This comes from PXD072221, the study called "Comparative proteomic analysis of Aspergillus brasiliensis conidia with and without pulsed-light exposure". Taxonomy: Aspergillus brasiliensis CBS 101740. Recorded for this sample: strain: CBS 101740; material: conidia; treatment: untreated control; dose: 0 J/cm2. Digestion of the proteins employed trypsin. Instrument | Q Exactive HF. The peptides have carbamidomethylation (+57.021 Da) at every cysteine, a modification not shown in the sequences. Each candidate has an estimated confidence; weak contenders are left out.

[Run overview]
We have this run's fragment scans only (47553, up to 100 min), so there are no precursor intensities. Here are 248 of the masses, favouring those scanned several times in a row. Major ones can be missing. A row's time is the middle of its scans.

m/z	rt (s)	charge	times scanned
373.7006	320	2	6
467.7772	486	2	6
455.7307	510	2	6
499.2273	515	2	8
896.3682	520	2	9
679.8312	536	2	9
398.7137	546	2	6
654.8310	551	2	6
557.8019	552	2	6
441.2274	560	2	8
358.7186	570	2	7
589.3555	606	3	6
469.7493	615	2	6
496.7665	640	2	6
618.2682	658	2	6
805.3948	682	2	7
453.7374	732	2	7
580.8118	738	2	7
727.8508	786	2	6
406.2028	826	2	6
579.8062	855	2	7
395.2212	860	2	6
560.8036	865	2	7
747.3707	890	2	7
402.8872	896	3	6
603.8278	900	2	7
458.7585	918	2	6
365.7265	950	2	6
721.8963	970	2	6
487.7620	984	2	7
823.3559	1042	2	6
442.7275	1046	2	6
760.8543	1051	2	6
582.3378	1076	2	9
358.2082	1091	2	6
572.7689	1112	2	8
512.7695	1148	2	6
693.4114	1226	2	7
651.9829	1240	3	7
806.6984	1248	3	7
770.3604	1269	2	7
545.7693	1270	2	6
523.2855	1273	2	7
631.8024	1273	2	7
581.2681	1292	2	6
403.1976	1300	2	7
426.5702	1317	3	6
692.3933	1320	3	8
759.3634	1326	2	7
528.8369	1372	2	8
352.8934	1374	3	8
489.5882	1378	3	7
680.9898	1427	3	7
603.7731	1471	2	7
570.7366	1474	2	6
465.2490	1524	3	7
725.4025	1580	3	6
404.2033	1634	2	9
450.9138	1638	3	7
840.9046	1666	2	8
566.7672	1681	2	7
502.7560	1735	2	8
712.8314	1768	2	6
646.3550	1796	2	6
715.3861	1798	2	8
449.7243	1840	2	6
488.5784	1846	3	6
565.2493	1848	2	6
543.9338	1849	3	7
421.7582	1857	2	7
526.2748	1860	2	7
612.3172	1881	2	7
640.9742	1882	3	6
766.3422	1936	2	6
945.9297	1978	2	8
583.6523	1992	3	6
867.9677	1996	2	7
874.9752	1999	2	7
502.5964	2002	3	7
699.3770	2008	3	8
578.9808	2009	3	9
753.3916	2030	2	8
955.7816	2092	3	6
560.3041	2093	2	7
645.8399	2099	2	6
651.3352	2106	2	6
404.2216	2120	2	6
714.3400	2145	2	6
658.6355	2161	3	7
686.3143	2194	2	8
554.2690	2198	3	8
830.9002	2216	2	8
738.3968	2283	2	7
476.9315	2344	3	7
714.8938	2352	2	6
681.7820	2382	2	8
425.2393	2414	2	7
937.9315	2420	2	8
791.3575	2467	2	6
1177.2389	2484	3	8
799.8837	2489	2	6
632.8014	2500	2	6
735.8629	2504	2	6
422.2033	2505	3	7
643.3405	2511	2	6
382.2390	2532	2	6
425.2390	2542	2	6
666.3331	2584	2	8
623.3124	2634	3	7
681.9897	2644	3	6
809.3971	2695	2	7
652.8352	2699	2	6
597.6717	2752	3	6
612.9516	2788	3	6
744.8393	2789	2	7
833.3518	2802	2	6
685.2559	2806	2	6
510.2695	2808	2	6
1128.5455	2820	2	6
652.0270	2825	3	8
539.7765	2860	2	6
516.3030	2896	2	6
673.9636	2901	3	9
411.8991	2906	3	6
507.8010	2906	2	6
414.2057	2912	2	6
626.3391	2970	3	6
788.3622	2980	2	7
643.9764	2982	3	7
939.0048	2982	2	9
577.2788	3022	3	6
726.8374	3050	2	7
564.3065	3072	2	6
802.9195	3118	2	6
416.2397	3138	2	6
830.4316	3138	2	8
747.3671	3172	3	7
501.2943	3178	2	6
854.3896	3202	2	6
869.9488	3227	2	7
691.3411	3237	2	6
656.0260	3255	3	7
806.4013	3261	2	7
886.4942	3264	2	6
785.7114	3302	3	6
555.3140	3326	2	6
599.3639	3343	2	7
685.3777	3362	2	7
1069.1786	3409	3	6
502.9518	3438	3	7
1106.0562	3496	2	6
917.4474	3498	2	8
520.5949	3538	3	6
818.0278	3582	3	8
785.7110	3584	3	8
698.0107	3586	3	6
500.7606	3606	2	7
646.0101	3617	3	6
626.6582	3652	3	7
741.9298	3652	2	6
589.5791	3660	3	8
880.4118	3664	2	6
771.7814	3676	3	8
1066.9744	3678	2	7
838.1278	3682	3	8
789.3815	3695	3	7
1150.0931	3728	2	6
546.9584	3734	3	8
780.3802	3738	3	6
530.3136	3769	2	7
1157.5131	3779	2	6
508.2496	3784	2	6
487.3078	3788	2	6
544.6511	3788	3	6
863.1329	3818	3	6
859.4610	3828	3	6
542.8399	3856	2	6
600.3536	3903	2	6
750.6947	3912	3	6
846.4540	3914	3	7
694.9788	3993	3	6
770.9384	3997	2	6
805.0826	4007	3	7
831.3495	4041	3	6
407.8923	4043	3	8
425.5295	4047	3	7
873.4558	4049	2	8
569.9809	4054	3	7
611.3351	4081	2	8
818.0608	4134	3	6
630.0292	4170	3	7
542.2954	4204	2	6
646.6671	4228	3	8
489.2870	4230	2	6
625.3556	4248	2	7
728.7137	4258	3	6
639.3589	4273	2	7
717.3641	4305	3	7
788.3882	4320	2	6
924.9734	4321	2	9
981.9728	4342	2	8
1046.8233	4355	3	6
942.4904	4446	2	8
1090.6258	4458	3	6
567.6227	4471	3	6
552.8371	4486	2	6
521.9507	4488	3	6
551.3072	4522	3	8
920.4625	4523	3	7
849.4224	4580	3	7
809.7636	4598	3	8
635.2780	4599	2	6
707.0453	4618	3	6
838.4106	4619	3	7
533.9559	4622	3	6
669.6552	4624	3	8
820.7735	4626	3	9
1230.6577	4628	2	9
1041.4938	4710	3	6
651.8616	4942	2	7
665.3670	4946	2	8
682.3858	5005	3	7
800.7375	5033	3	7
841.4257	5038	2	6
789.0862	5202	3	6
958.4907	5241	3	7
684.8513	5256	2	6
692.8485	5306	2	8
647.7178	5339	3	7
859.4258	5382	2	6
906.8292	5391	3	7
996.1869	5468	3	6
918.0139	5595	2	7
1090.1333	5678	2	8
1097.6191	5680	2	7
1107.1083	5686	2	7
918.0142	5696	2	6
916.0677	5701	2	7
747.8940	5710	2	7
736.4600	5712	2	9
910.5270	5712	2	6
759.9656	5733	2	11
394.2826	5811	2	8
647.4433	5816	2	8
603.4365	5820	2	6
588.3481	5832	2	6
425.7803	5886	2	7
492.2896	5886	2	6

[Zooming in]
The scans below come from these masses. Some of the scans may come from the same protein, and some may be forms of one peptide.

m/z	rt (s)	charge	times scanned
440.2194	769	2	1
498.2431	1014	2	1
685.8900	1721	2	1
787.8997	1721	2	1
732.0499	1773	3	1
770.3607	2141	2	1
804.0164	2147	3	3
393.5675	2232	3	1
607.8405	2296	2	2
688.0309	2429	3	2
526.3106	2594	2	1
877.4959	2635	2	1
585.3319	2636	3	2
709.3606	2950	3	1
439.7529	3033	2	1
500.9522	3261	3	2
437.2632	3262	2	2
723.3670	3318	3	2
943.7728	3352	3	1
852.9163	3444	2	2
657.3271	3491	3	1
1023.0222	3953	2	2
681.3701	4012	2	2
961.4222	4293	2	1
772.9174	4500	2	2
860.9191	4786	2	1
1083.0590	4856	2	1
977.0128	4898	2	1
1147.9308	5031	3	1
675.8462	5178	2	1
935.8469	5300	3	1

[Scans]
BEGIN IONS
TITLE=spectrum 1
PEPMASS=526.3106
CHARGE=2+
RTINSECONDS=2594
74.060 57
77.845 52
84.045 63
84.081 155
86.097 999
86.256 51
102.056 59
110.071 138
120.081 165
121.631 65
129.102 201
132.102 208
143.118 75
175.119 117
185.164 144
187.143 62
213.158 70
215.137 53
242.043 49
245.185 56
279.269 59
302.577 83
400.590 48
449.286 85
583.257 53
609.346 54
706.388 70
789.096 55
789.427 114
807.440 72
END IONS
Best candidate: IVVHQETLL
Confidence: 0.99
What each peak is: 86.097: immonium L/I | 132.102: y_1+ | 185.164: a_2+ | 110.071: immonium H | 789.427: b_7-H2O+ | 449.286: b_4+ | 807.440: b_7+ | 213.158: b_2+ | 706.388: b_6+ | 84.045: immonium E-H2O | 187.143: int. TL-CO | 102.056: immonium E | 74.060: immonium T | 245.185: y_2+ | 215.137: int. TL

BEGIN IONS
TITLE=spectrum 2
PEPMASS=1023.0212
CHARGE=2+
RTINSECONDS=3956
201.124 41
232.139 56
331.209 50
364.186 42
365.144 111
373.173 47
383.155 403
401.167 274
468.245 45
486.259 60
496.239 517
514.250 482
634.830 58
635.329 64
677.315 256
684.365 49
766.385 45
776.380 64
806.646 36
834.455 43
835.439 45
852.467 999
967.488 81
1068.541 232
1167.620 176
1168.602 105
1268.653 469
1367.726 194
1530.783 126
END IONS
Best candidate: no peptide assigned

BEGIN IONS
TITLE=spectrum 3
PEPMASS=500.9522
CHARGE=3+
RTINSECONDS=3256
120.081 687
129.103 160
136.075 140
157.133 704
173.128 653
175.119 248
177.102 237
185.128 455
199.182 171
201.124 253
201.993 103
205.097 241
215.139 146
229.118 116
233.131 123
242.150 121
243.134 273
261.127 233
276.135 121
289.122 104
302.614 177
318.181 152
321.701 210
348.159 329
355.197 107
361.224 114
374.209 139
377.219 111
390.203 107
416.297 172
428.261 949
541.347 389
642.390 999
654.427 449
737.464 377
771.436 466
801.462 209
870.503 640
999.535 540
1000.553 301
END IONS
Best candidate: LAGFLEVEPEKLR
Confidence: 0.99
What each peak is: 642.390: y_5+ | 157.133: a_2+ | 120.081: immonium F | 870.503: y_7+ | 999.535: y_8+ | 771.436: y_6+ | 185.128: b_2+ | 243.134: int. LE | 175.119: y_1+ | 205.097: int. GF | 177.102: int. GF-CO | 321.701: y_5++ | 416.297: y_3+ | 318.181: int. GFL | 215.139: int. LE-CO | 242.150: b_3+ | 276.135: int. AGF | 229.118: int. EV | 377.219: y_6-H2O++ | 390.203: int. FLE | 355.197: int. PEK
Probably co-isolated: SIM[Oxidation]LLPVGR (2+), giving 201.124: b_2+ | 348.159: b_3+ | 428.261: y_4+ | 541.347: y_5+ | 654.427: y_6+ | 801.462: y_7+

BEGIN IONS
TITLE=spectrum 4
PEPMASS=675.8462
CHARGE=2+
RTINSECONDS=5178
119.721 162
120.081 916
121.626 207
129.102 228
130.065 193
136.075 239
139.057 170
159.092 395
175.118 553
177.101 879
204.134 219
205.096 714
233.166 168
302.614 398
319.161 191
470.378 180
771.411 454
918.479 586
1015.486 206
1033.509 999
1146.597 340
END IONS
Best candidate: unassigned

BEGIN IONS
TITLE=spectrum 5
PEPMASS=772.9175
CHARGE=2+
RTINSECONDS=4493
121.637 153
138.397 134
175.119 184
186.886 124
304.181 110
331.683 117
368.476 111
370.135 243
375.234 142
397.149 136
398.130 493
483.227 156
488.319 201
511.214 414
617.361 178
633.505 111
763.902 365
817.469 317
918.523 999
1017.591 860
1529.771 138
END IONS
Best candidate: QGDNLVTTVELSLR
Confidence: 0.99
What each peak is: 918.523: y_8+ | 1017.591: y_9+ | 398.130: b_4-NH3+ | 511.214: b_5-NH3+ | 817.469: y_7+ | 488.319: y_4+ | 175.119: y_1+ | 617.361: y_5+ | 375.234: y_3+ | 397.149: b_4-H2O+

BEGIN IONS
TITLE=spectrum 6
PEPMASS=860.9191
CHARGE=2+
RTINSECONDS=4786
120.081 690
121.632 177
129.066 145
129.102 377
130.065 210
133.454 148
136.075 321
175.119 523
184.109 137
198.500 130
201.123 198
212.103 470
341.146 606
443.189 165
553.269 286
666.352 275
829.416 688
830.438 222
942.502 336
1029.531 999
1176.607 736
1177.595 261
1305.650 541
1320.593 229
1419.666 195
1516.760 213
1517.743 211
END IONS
Best candidate: GFPNEFSIYLNYTR
Confidence: 0.99
What each peak is: 1029.531: y_8+ | 1176.607: y_9+ | 120.081: immonium F | 829.416: y_6+ | 341.146: int. PNE | 1305.650: y_10+ | 175.119: y_1+ | 212.103: int. PN | 942.502: y_7+ | 136.075: immonium Y | 553.269: y_4+ | 666.352: y_5+ | 1516.760: y_12+ | 201.123: int. SI | 1419.666: y_11+ | 184.109: int. PN-CO

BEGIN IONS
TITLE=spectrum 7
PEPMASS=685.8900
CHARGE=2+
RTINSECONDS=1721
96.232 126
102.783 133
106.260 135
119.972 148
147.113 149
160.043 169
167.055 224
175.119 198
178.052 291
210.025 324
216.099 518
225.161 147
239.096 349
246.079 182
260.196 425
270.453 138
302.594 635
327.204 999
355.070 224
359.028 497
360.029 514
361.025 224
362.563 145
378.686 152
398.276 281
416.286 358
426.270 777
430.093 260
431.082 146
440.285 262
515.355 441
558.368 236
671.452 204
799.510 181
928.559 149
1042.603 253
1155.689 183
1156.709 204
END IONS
Best candidate: SQINEQLAAIKR
Confidence: 0.99
What each peak is: 216.099: b_2+ | 1042.603: y_9+ | 558.368: y_5+ | 671.452: y_6+ | 175.119: y_1+ | 1155.689: y_10+ | 799.510: y_7+ | 928.559: y_8+

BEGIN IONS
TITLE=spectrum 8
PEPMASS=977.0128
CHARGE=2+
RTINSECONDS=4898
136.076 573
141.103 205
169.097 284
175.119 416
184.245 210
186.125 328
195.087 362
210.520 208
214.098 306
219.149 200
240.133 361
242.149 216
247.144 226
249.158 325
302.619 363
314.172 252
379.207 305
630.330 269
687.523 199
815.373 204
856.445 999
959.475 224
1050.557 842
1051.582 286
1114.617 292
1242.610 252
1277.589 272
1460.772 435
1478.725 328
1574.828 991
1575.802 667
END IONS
Best candidate: LQHGGPEALPLFEELFR
Confidence: 0.90
What each peak is: 856.445: y_15++ | 1574.828: y_14+ | 1050.557: y_8+ | 1460.772: y_12+ | 175.119: y_1+ | 379.207: b_3+ | 314.172: int. EAL | 242.149: b_2+

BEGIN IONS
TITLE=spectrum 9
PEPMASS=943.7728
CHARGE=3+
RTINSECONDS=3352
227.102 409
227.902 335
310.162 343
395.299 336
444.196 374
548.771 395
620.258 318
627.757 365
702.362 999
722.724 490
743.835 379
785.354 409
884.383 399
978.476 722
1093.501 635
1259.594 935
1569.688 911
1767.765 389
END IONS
Best candidate: IGGKDPHLN[Deamidated]YYPESYDFEPDETIK as its M+1 isotope
Confidence: 0.60
What each peak is: 702.362: y_6+ | 1259.594: b_11+ | 1569.688: y_13+ | 978.476: y_8+ | 1093.501: y_9+ | 785.354: y_13++ | 227.102: int. PE | 548.771: b_10++

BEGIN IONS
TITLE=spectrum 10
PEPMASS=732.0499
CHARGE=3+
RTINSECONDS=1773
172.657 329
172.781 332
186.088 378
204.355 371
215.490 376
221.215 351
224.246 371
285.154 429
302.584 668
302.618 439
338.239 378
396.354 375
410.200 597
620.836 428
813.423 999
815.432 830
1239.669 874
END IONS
Best candidate: QGVAAAAPMGTPGAAKPGAISSQR
Confidence: 0.60
What each peak is: 813.423: y_17++ | 1239.669: y_13+ | 815.432: y_8+ | 410.200: b_5-NH3+ | 285.154: b_3+ | 186.088: b_2+

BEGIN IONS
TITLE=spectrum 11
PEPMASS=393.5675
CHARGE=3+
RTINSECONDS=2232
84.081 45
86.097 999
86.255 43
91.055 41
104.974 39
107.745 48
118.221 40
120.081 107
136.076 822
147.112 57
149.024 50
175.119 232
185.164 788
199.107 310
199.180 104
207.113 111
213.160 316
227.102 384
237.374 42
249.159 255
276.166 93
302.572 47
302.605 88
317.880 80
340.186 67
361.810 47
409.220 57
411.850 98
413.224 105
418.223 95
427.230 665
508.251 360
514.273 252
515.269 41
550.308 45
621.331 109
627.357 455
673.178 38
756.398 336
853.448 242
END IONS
Best candidate: VIIPELTHTR
Confidence: 0.99
What each peak is: 86.097: immonium L/I | 185.164: a_2+ | 427.230: y_7++ | 627.357: y_5+ | 227.102: int. PE | 756.398: y_6+ | 213.160: b_2+ | 199.107: int. PE-CO | 514.273: y_4+ | 853.448: y_7+ | 175.119: y_1+ | 207.113: y_3++ | 413.224: y_3+ | 418.223: y_7-H2O++ | 276.166: y_2+ | 340.186: int. IPE

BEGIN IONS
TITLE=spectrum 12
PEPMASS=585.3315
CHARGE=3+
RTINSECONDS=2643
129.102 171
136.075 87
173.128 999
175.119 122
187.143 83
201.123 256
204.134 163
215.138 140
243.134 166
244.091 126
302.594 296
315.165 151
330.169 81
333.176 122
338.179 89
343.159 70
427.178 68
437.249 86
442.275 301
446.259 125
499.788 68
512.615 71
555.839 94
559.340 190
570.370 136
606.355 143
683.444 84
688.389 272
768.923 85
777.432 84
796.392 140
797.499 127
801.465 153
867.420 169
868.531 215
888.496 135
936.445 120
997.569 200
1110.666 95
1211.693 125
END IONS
Best candidate: TVQDVTLEANIKPGLR
Confidence: 0.99
What each peak is: 173.128: a_2+ | 442.275: y_4+ | 201.123: b_2+ | 868.531: y_8+ | 997.569: y_9+ | 243.134: int. LE | 606.355: y_11++ | 215.138: int. TL | 570.370: y_5+ | 797.499: y_7+ | 244.091: int. QD | 1211.693: y_11+ | 175.119: y_1+ | 1110.666: y_10+ | 555.839: y_10++ | 768.923: y_14-NH3++ | 683.444: y_6+ | 777.432: y_14++ | 187.143: int. TL-CO | 343.159: int. VQD | 427.178: b_4-NH3+

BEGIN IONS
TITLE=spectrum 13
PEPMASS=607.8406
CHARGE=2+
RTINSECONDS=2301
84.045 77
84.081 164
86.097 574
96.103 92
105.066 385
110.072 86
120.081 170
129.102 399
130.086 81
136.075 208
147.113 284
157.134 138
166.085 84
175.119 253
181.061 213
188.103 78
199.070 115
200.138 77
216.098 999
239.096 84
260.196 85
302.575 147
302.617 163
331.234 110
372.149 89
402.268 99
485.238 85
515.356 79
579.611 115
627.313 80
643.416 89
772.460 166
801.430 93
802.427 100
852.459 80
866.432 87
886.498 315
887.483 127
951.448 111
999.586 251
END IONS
Against scan 7, this peptide measures about 156.10 Da lighter. Shared peaks include scan 7's b_2+. Moved by the same mass: that scan's y_5+ to 402.268 (y_4+ here), y_6+ to 515.356 (y_5+ here), y_7+ to 643.416 (y_6+ here), y_8+ to 772.460 (y_7+ here), y_9+ to 886.498 (y_8+ here).
Best candidate: SQINEQLAAIK
Confidence: 0.99
What each peak is: 216.098: b_2+ | 86.097: immonium L/I | 129.102: y_1-H2O+ | 886.498: y_8+ | 147.113: y_1+ | 999.586: y_9+ | 772.460: y_7+ | 84.081: immonium K-NH3 | 199.070: b_2-NH3+ | 331.234: y_3+ | 402.268: y_4+ | 372.149: int. NEQ | 643.416: y_6+ | 866.432: b_8-H2O+ | 260.196: y_2+ | 485.238: int. QINE | 130.086: y_1-NH3+ | 515.356: y_5+ | 188.103: a_2+ | 84.045: immonium E-H2O

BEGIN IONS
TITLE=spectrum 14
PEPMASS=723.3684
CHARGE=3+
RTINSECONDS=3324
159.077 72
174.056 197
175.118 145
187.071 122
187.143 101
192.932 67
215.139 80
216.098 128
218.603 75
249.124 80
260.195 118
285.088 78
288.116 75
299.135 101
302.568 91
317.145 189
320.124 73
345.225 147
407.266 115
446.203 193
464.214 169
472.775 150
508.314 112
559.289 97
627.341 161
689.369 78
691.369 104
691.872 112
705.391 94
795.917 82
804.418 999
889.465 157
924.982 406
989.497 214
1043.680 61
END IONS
Best candidate: unidentified

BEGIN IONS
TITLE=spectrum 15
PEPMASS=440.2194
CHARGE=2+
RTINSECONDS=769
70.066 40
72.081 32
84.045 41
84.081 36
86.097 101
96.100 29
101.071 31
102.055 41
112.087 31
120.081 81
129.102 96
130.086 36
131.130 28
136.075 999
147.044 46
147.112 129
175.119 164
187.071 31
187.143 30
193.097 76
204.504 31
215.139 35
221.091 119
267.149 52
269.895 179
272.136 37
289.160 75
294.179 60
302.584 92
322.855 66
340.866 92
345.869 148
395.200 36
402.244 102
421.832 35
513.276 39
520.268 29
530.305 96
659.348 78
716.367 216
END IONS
Best candidate: YGEQLNR
Confidence: 0.99
What each peak is: 136.075: immonium Y | 716.367: y_6+ | 175.119: y_1+ | 221.091: b_2+ | 402.244: y_3+ | 86.097: immonium L/I | 530.305: y_4+ | 659.348: y_5+ | 193.097: a_2+ | 289.160: y_2+ | 102.055: immonium E | 84.045: immonium E-H2O | 513.276: y_4-NH3+ | 272.136: y_2-NH3+ | 112.087: immonium R-NH3 | 187.071: int. GE | 101.071: immonium Q

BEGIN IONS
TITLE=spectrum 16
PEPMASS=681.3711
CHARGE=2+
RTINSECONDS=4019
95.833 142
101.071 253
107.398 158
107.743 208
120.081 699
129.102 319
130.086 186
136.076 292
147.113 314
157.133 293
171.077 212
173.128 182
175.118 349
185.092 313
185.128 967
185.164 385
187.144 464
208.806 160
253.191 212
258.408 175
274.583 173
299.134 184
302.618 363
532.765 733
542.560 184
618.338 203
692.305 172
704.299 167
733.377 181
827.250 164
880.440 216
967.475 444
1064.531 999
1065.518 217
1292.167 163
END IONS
Best candidate: IALPSFDGEALTK
Confidence: 0.99
What each peak is: 1064.531: y_10+ | 185.128: b_2+ | 532.765: y_10++ | 120.081: immonium F | 967.475: y_9+ | 129.102: y_1-H2O+ | 147.113: y_1+ | 185.092: int. PS | 157.133: a_2+ | 880.440: y_8+ | 618.338: y_6+ | 130.086: y_1-NH3+ | 733.377: y_7+

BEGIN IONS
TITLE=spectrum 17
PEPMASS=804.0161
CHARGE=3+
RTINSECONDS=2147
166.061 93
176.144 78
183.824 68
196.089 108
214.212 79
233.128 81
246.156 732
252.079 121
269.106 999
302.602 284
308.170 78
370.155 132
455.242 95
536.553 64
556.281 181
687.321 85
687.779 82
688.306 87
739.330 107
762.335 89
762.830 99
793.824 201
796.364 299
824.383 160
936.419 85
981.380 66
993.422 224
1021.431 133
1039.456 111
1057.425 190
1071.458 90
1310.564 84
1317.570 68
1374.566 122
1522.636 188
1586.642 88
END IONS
Best candidate: MHTFGLHPDGP[Oxidation]FGGM[Oxidation]GGSAYDAR
Confidence: 0.30
Next best: MHTFGLHP[Oxidation]DGPFGGM[Oxidation]GGSAYDAR (0.05)
These differ only in where the modification sits.
What each peak is (first sequence): 269.106: b_2+ | 246.156: y_2+ | 796.364: y_8+ | 793.824: y_16++ | 1057.425: y_11+ | 1522.636: y_16-CH4SO+ | 824.383: b_7+ | 370.155: b_3+ | 1374.566: y_14+ | 739.330: y_7+ | 1071.458: y_21++ | 1586.642: y_16+ | 687.321: b_6+ | 1310.564: y_14-CH4SO+ | 687.779: y_14++ | 308.170: int. GLH | 1317.570: y_13+

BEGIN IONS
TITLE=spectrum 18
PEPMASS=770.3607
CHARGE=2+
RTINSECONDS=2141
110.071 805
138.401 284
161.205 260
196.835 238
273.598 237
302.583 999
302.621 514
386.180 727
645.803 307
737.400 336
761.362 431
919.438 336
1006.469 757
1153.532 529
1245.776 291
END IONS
Best candidate: TFHFSTGPGGGGGGFR as its M+1 isotope
Confidence: 0.90
What each peak is: 110.071: immonium H | 1006.469: y_12+ | 386.180: b_3+ | 1153.532: y_13+ | 761.362: y_9+ | 919.438: y_11+ | 645.803: y_14++

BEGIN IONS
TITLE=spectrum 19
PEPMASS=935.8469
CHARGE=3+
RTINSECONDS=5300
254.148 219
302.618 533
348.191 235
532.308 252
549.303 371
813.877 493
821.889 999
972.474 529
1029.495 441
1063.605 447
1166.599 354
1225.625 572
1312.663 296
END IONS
Best candidate: TLGVGPPGSALLFVIASPVGPYYPTGFK
Confidence: 0.60
What each peak is: 1225.625: y_11+ | 972.474: y_8+ | 1063.605: b_12+ | 1029.495: y_9+ | 549.303: y_5+ | 1312.663: y_12+ | 254.148: b_3-H2O+

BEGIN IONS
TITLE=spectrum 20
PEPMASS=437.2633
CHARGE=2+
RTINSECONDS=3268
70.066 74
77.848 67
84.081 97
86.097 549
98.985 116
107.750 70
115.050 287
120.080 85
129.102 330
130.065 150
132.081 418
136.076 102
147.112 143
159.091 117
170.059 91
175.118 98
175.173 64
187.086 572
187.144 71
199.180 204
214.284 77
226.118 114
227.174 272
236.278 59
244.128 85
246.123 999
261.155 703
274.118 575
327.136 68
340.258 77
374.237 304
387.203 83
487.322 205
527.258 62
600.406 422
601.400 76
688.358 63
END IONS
Best candidate: SWLLINK
Confidence: 0.99
What each peak is: 246.123: a_2+ | 261.155: y_2+ | 274.118: b_2+ | 86.097: immonium L/I | 600.406: y_5+ | 129.102: y_1-H2O+ | 374.237: y_3+ | 227.174: int. LL | 487.322: y_4+ | 199.180: int. LL-CO | 147.112: y_1+ | 159.091: immonium W | 84.081: immonium K-NH3 | 244.128: y_2-NH3+ | 387.203: b_3+ | 340.258: int. LLI

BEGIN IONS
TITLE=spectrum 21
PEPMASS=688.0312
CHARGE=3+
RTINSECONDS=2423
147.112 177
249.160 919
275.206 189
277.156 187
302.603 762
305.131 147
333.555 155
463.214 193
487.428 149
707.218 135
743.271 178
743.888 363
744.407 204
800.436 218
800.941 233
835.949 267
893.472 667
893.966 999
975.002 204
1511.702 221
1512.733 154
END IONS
Best candidate: LYDALSIRPDASQDEIKK
Confidence: 0.90
What each peak is: 893.966: y_16++ 13C | 249.160: a_2+ | 893.472: y_16++ | 743.888: y_13++ | 835.949: y_15++ | 800.941: y_14++ 13C | 800.436: y_14++ | 975.002: y_17++ | 463.214: b_4+ | 275.206: y_2+ | 277.156: b_2+ | 147.112: y_1+

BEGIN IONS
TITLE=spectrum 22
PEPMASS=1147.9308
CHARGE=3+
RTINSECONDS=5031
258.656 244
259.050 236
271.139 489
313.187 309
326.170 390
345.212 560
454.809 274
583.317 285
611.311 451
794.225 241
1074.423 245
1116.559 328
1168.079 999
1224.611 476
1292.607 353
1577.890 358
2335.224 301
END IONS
Best candidate: AGAIAPLDVWIPAGNTGMEPGKTSFFQALGVPTK
Confidence: 0.60
What each peak is: 1168.079: b_24++ | 345.212: y_3+ | 1224.611: y_24++ | 326.170: int. PLD | 1577.890: y_15+ | 313.187: b_4+

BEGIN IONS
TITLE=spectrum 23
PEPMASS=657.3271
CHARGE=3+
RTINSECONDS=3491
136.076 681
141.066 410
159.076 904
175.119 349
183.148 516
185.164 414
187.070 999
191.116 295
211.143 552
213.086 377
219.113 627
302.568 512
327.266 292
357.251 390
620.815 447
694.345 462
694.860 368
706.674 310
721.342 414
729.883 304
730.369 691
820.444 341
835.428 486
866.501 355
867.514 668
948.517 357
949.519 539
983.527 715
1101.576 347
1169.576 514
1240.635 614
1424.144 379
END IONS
Best candidate: GEDPLAFAGEYGSRPLYK
Confidence: 0.90
What each peak is: 187.070: b_2+ | 159.076: a_2+ | 983.527: y_8+ | 136.076: immonium Y | 1240.635: y_11+ | 1169.576: y_10+ | 694.345: y_12++ | 620.815: y_11++ | 729.883: y_13++

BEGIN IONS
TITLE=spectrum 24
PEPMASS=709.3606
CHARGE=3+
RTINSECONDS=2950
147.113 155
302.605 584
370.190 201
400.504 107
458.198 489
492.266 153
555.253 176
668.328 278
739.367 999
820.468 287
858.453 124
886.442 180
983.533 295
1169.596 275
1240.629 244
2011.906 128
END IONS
Compared with scan 23, the neutral mass is about 156.10 Da heavier. The peaks in common include scan 23's y_8+, y_10+ and y_11+.
Best candidate: RGEDPLAFAGEYGSRPLYK
Confidence: 0.99
What each peak is: 739.367: b_7+ | 458.198: b_4+ | 983.533: y_8+ | 820.468: y_7+ | 668.328: b_6+ | 1169.596: y_10+ | 1240.629: y_11+ | 370.190: b_7++ | 886.442: b_8+ | 555.253: b_5+ | 147.113: y_1+ | 492.266: y_8++

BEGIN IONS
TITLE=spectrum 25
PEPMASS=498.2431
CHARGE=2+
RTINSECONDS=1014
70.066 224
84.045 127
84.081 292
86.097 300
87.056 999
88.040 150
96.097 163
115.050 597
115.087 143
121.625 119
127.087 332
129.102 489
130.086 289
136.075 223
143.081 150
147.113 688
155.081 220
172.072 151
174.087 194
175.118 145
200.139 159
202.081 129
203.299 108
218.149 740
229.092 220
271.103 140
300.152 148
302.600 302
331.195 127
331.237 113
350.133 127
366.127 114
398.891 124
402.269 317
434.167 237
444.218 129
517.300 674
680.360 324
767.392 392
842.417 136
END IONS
Best candidate: GGNSYDAIAK
Confidence: 0.99
What each peak is: 87.056: a_2+ | 218.149: y_2+ | 147.113: y_1+ | 517.300: y_5+ | 115.050: b_2+ | 129.102: y_1-H2O+ | 767.392: y_7+ | 680.360: y_6+ | 402.269: y_4+ | 86.097: immonium L/I | 84.081: immonium K-NH3 | 130.086: y_1-NH3+ | 136.075: immonium Y | 229.092: b_3+ | 174.087: int. NS-CO | 200.139: y_2-H2O+ | 172.072: int. GN | 88.040: immonium D | 300.152: int. DAI | 202.081: int. NS | 350.133: int. YDA | 366.127: int. SYD | 331.237: y_3+

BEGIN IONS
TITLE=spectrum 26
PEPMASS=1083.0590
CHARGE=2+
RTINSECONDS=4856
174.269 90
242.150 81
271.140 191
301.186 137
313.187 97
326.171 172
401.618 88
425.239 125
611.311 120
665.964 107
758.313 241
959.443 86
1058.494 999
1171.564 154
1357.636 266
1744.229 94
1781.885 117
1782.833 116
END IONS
Best candidate: AGAIAPLDVWIPAGNTGMEPGK
Confidence: 0.90
What each peak is: 1058.494: y_11+ | 1357.636: y_13+ | 326.171: int. PLD | 1171.564: y_12+ | 301.186: y_3+ | 425.239: int. PLDV | 1781.885: y_17+ | 313.187: b_4+ | 242.150: int. GAI

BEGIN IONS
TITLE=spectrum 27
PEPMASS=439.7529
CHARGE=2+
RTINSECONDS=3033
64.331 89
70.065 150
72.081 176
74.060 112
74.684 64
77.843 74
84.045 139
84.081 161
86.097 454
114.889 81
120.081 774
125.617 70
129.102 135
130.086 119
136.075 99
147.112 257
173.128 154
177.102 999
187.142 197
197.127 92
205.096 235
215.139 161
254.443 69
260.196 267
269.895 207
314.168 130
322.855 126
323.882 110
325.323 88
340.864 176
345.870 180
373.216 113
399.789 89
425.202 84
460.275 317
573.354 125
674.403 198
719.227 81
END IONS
Best candidate: GFTLAELK
Confidence: 0.99
What each peak is: 177.102: a_2+ | 120.081: immonium F | 86.097: immonium L/I | 460.275: y_4+ | 260.196: y_2+ | 147.112: y_1+ | 205.096: b_2+ | 674.403: y_6+ | 187.142: int. TL-CO | 84.081: immonium K-NH3 | 215.139: int. TL | 84.045: immonium E-H2O | 129.102: y_1-H2O+ | 314.168: int. LAE | 573.354: y_5+ | 130.086: y_1-NH3+ | 74.060: immonium T | 197.127: int. TL-H2O

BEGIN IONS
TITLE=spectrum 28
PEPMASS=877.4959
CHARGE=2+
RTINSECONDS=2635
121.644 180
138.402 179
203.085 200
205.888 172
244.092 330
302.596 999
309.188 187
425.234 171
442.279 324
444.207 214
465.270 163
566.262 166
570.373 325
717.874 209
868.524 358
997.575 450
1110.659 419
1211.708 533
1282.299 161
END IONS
The same neutral mass as scan 12, in a different charge state and at about the same time. Recurring here: that scan's y_4+, y_5+, y_9+, y_10+ and y_11+.
Best candidate: TVQDVTLEANIKPGLR
Confidence: 0.90
What each peak is: 1211.708: y_11+ | 997.575: y_9+ | 1110.659: y_10+ | 244.092: int. QD | 570.373: y_5+ | 442.279: y_4+ | 444.207: b_4+

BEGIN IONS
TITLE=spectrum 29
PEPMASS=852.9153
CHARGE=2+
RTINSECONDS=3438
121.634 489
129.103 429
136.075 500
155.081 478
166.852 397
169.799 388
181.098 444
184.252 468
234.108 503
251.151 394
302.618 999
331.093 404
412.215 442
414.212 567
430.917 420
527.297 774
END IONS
Best candidate: HLYLPDTGYTGPGVTN
Confidence: 0.90
What each peak is: 527.297: b_4+ | 414.212: b_3+ | 234.108: y_2+ | 136.075: immonium Y | 251.151: b_2+

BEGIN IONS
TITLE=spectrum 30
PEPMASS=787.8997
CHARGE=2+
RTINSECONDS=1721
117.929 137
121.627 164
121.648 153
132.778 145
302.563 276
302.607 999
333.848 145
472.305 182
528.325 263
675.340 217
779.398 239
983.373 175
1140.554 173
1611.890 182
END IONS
Best candidate: YASINTHLGVEQSR
Confidence: 0.60
What each peak is: 779.398: parent-NH3++ | 675.340: y_6+ | 1140.554: y_10+

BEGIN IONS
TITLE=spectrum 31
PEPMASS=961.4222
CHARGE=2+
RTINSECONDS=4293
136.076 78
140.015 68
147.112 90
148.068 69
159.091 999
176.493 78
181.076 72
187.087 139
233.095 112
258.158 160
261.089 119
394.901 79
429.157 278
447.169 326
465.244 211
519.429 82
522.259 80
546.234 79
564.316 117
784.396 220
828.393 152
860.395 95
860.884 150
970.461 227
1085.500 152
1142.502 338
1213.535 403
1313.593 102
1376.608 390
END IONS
Best candidate: EMWVYAGDGEGYVNGFK
Confidence: 0.99
What each peak is: 159.091: immonium W | 1213.535: y_12+ | 1376.608: y_13+ | 1142.502: y_11+ | 447.169: b_3+ | 429.157: b_3-H2O+ | 970.461: y_9+ | 784.396: y_7+ | 465.244: y_4+ | 261.089: b_2+ | 564.316: y_5+ | 233.095: a_2+ | 147.112: y_1+ | 546.234: b_4+ | 136.076: immonium Y

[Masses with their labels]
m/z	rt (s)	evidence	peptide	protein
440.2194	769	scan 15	YGEQLNR	Eukaryotic translation initiation factor 3 subunit L (A0A1L9UJP0)
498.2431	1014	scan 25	GGNSYDAIAK	Eukaryotic translation initiation factor 3 subunit L (A0A1L9UJP0)
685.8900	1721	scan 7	SQINEQLAAIKR	Eukaryotic translation initiation factor 3 subunit L (A0A1L9UJP0)
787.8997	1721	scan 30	YASINTHLGVEQSR (uncertain)	non-specific serine/threonine protein kinase (A0A1L9UM17), if the peptide is right
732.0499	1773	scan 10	QGVAAAAPMGTPGAAKPGAISSQR (uncertain)	non-specific serine/threonine protein kinase (A0A1L9UM17), if the peptide is right
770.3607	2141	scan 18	TFHFSTGPGGGGGGFR as its M+1 isotope	J domain-containing protein (A0A1L9UAE6)
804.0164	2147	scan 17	MHTFGLHPDGP[Oxidation]FGGM[Oxidation]GGSAYDAR (only a guess)	Jacalin-type lectin domain-containing protein (A0A1L9U538), if the peptide is right
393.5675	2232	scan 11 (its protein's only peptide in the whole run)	VIIPELTHTR	Cytochrome c oxidase polypeptide II (A0A1L9U1K8) (rests on one peptide)
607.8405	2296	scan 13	SQINEQLAAIK	Eukaryotic translation initiation factor 3 subunit L (A0A1L9UJP0)
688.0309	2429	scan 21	LYDALSIRPDASQDEIKK	J domain-containing protein (A0A1L9UAE6)
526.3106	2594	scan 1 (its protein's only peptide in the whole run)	IVVHQETLL	DUF4440 domain-containing protein (A0A1L9U8D2) (rests on one peptide)
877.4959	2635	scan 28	TVQDVTLEANIKPGLR	J domain-containing protein (A0A1L9UAE6)
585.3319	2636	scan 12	TVQDVTLEANIKPGLR	J domain-containing protein (A0A1L9UAE6)
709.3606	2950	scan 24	RGEDPLAFAGEYGSRPLYK	Eukaryotic translation initiation factor 3 subunit L (A0A1L9UJP0)
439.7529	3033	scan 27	GFTLAELK	60S ribosomal protein L13 (A0A1L9UYP9)
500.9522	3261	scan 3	LAGFLEVEPEKLR	Eukaryotic translation initiation factor 3 subunit L (A0A1L9UJP0)
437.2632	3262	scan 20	SWLLINK	Eukaryotic translation initiation factor 3 subunit L (A0A1L9UJP0)
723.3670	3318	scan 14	not assigned	-
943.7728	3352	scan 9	IGGKDPHLN[Deamidated]YYPESYDFEPDETIK as its M+1 isotope (uncertain)	Jacalin-type lectin domain-containing protein (A0A1L9U538), if the peptide is right
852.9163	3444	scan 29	HLYLPDTGYTGPGVTN	Proteasome subunit beta (A0A1L9U500)
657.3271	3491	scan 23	GEDPLAFAGEYGSRPLYK	Eukaryotic translation initiation factor 3 subunit L (A0A1L9UJP0)
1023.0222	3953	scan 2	not assigned	-
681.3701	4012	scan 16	IALPSFDGEALTK	Branched-chain-amino-acid aminotransferase (A0A1L9UIH6)
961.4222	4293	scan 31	EMWVYAGDGEGYVNGFK	Jacalin-type lectin domain-containing protein (A0A1L9U538)
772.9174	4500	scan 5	QGDNLVTTVELSLR	J domain-containing protein (A0A1L9UAE6)
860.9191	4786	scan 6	GFPNEFSIYLNYTR	non-specific serine/threonine protein kinase (A0A1L9UM17)
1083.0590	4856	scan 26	AGAIAPLDVWIPAGNTGMEPGK	60S acidic ribosomal protein P0 (A0A1L9UU18)
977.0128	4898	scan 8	LQHGGPEALPLFEELFR	Eukaryotic translation initiation factor 3 subunit L (A0A1L9UJP0)
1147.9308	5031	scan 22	AGAIAPLDVWIPAGNTGMEPGKTSFFQALGVPTK (uncertain)	60S acidic ribosomal protein P0 (A0A1L9UU18), if the peptide is right
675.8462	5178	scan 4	not assigned	-
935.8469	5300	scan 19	TLGVGPPGSALLFVIASPVGPYYPTGFK (uncertain)	Branched-chain-amino-acid aminotransferase (A0A1L9UIH6), if the peptide is right

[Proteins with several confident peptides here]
- Scans 3, 7, 8, 13, 15, 20, 23, 24 and 25: 9 peptides of Eukaryotic translation initiation factor 3 subunit L (ASPBRDRAFT_65600, A0A1L9UJP0). These scans cover residues 164-193, 278-287, 319-342 and 401-420 of its 476 residues.
- Scans 5, 12, 18, 21 and 28: 4 peptides of J domain-containing protein (ASPBRDRAFT_33243, A0A1L9UAE6). These scans cover residues 7-24, 118-133, 237-252 and 288-301 of its 377 residues.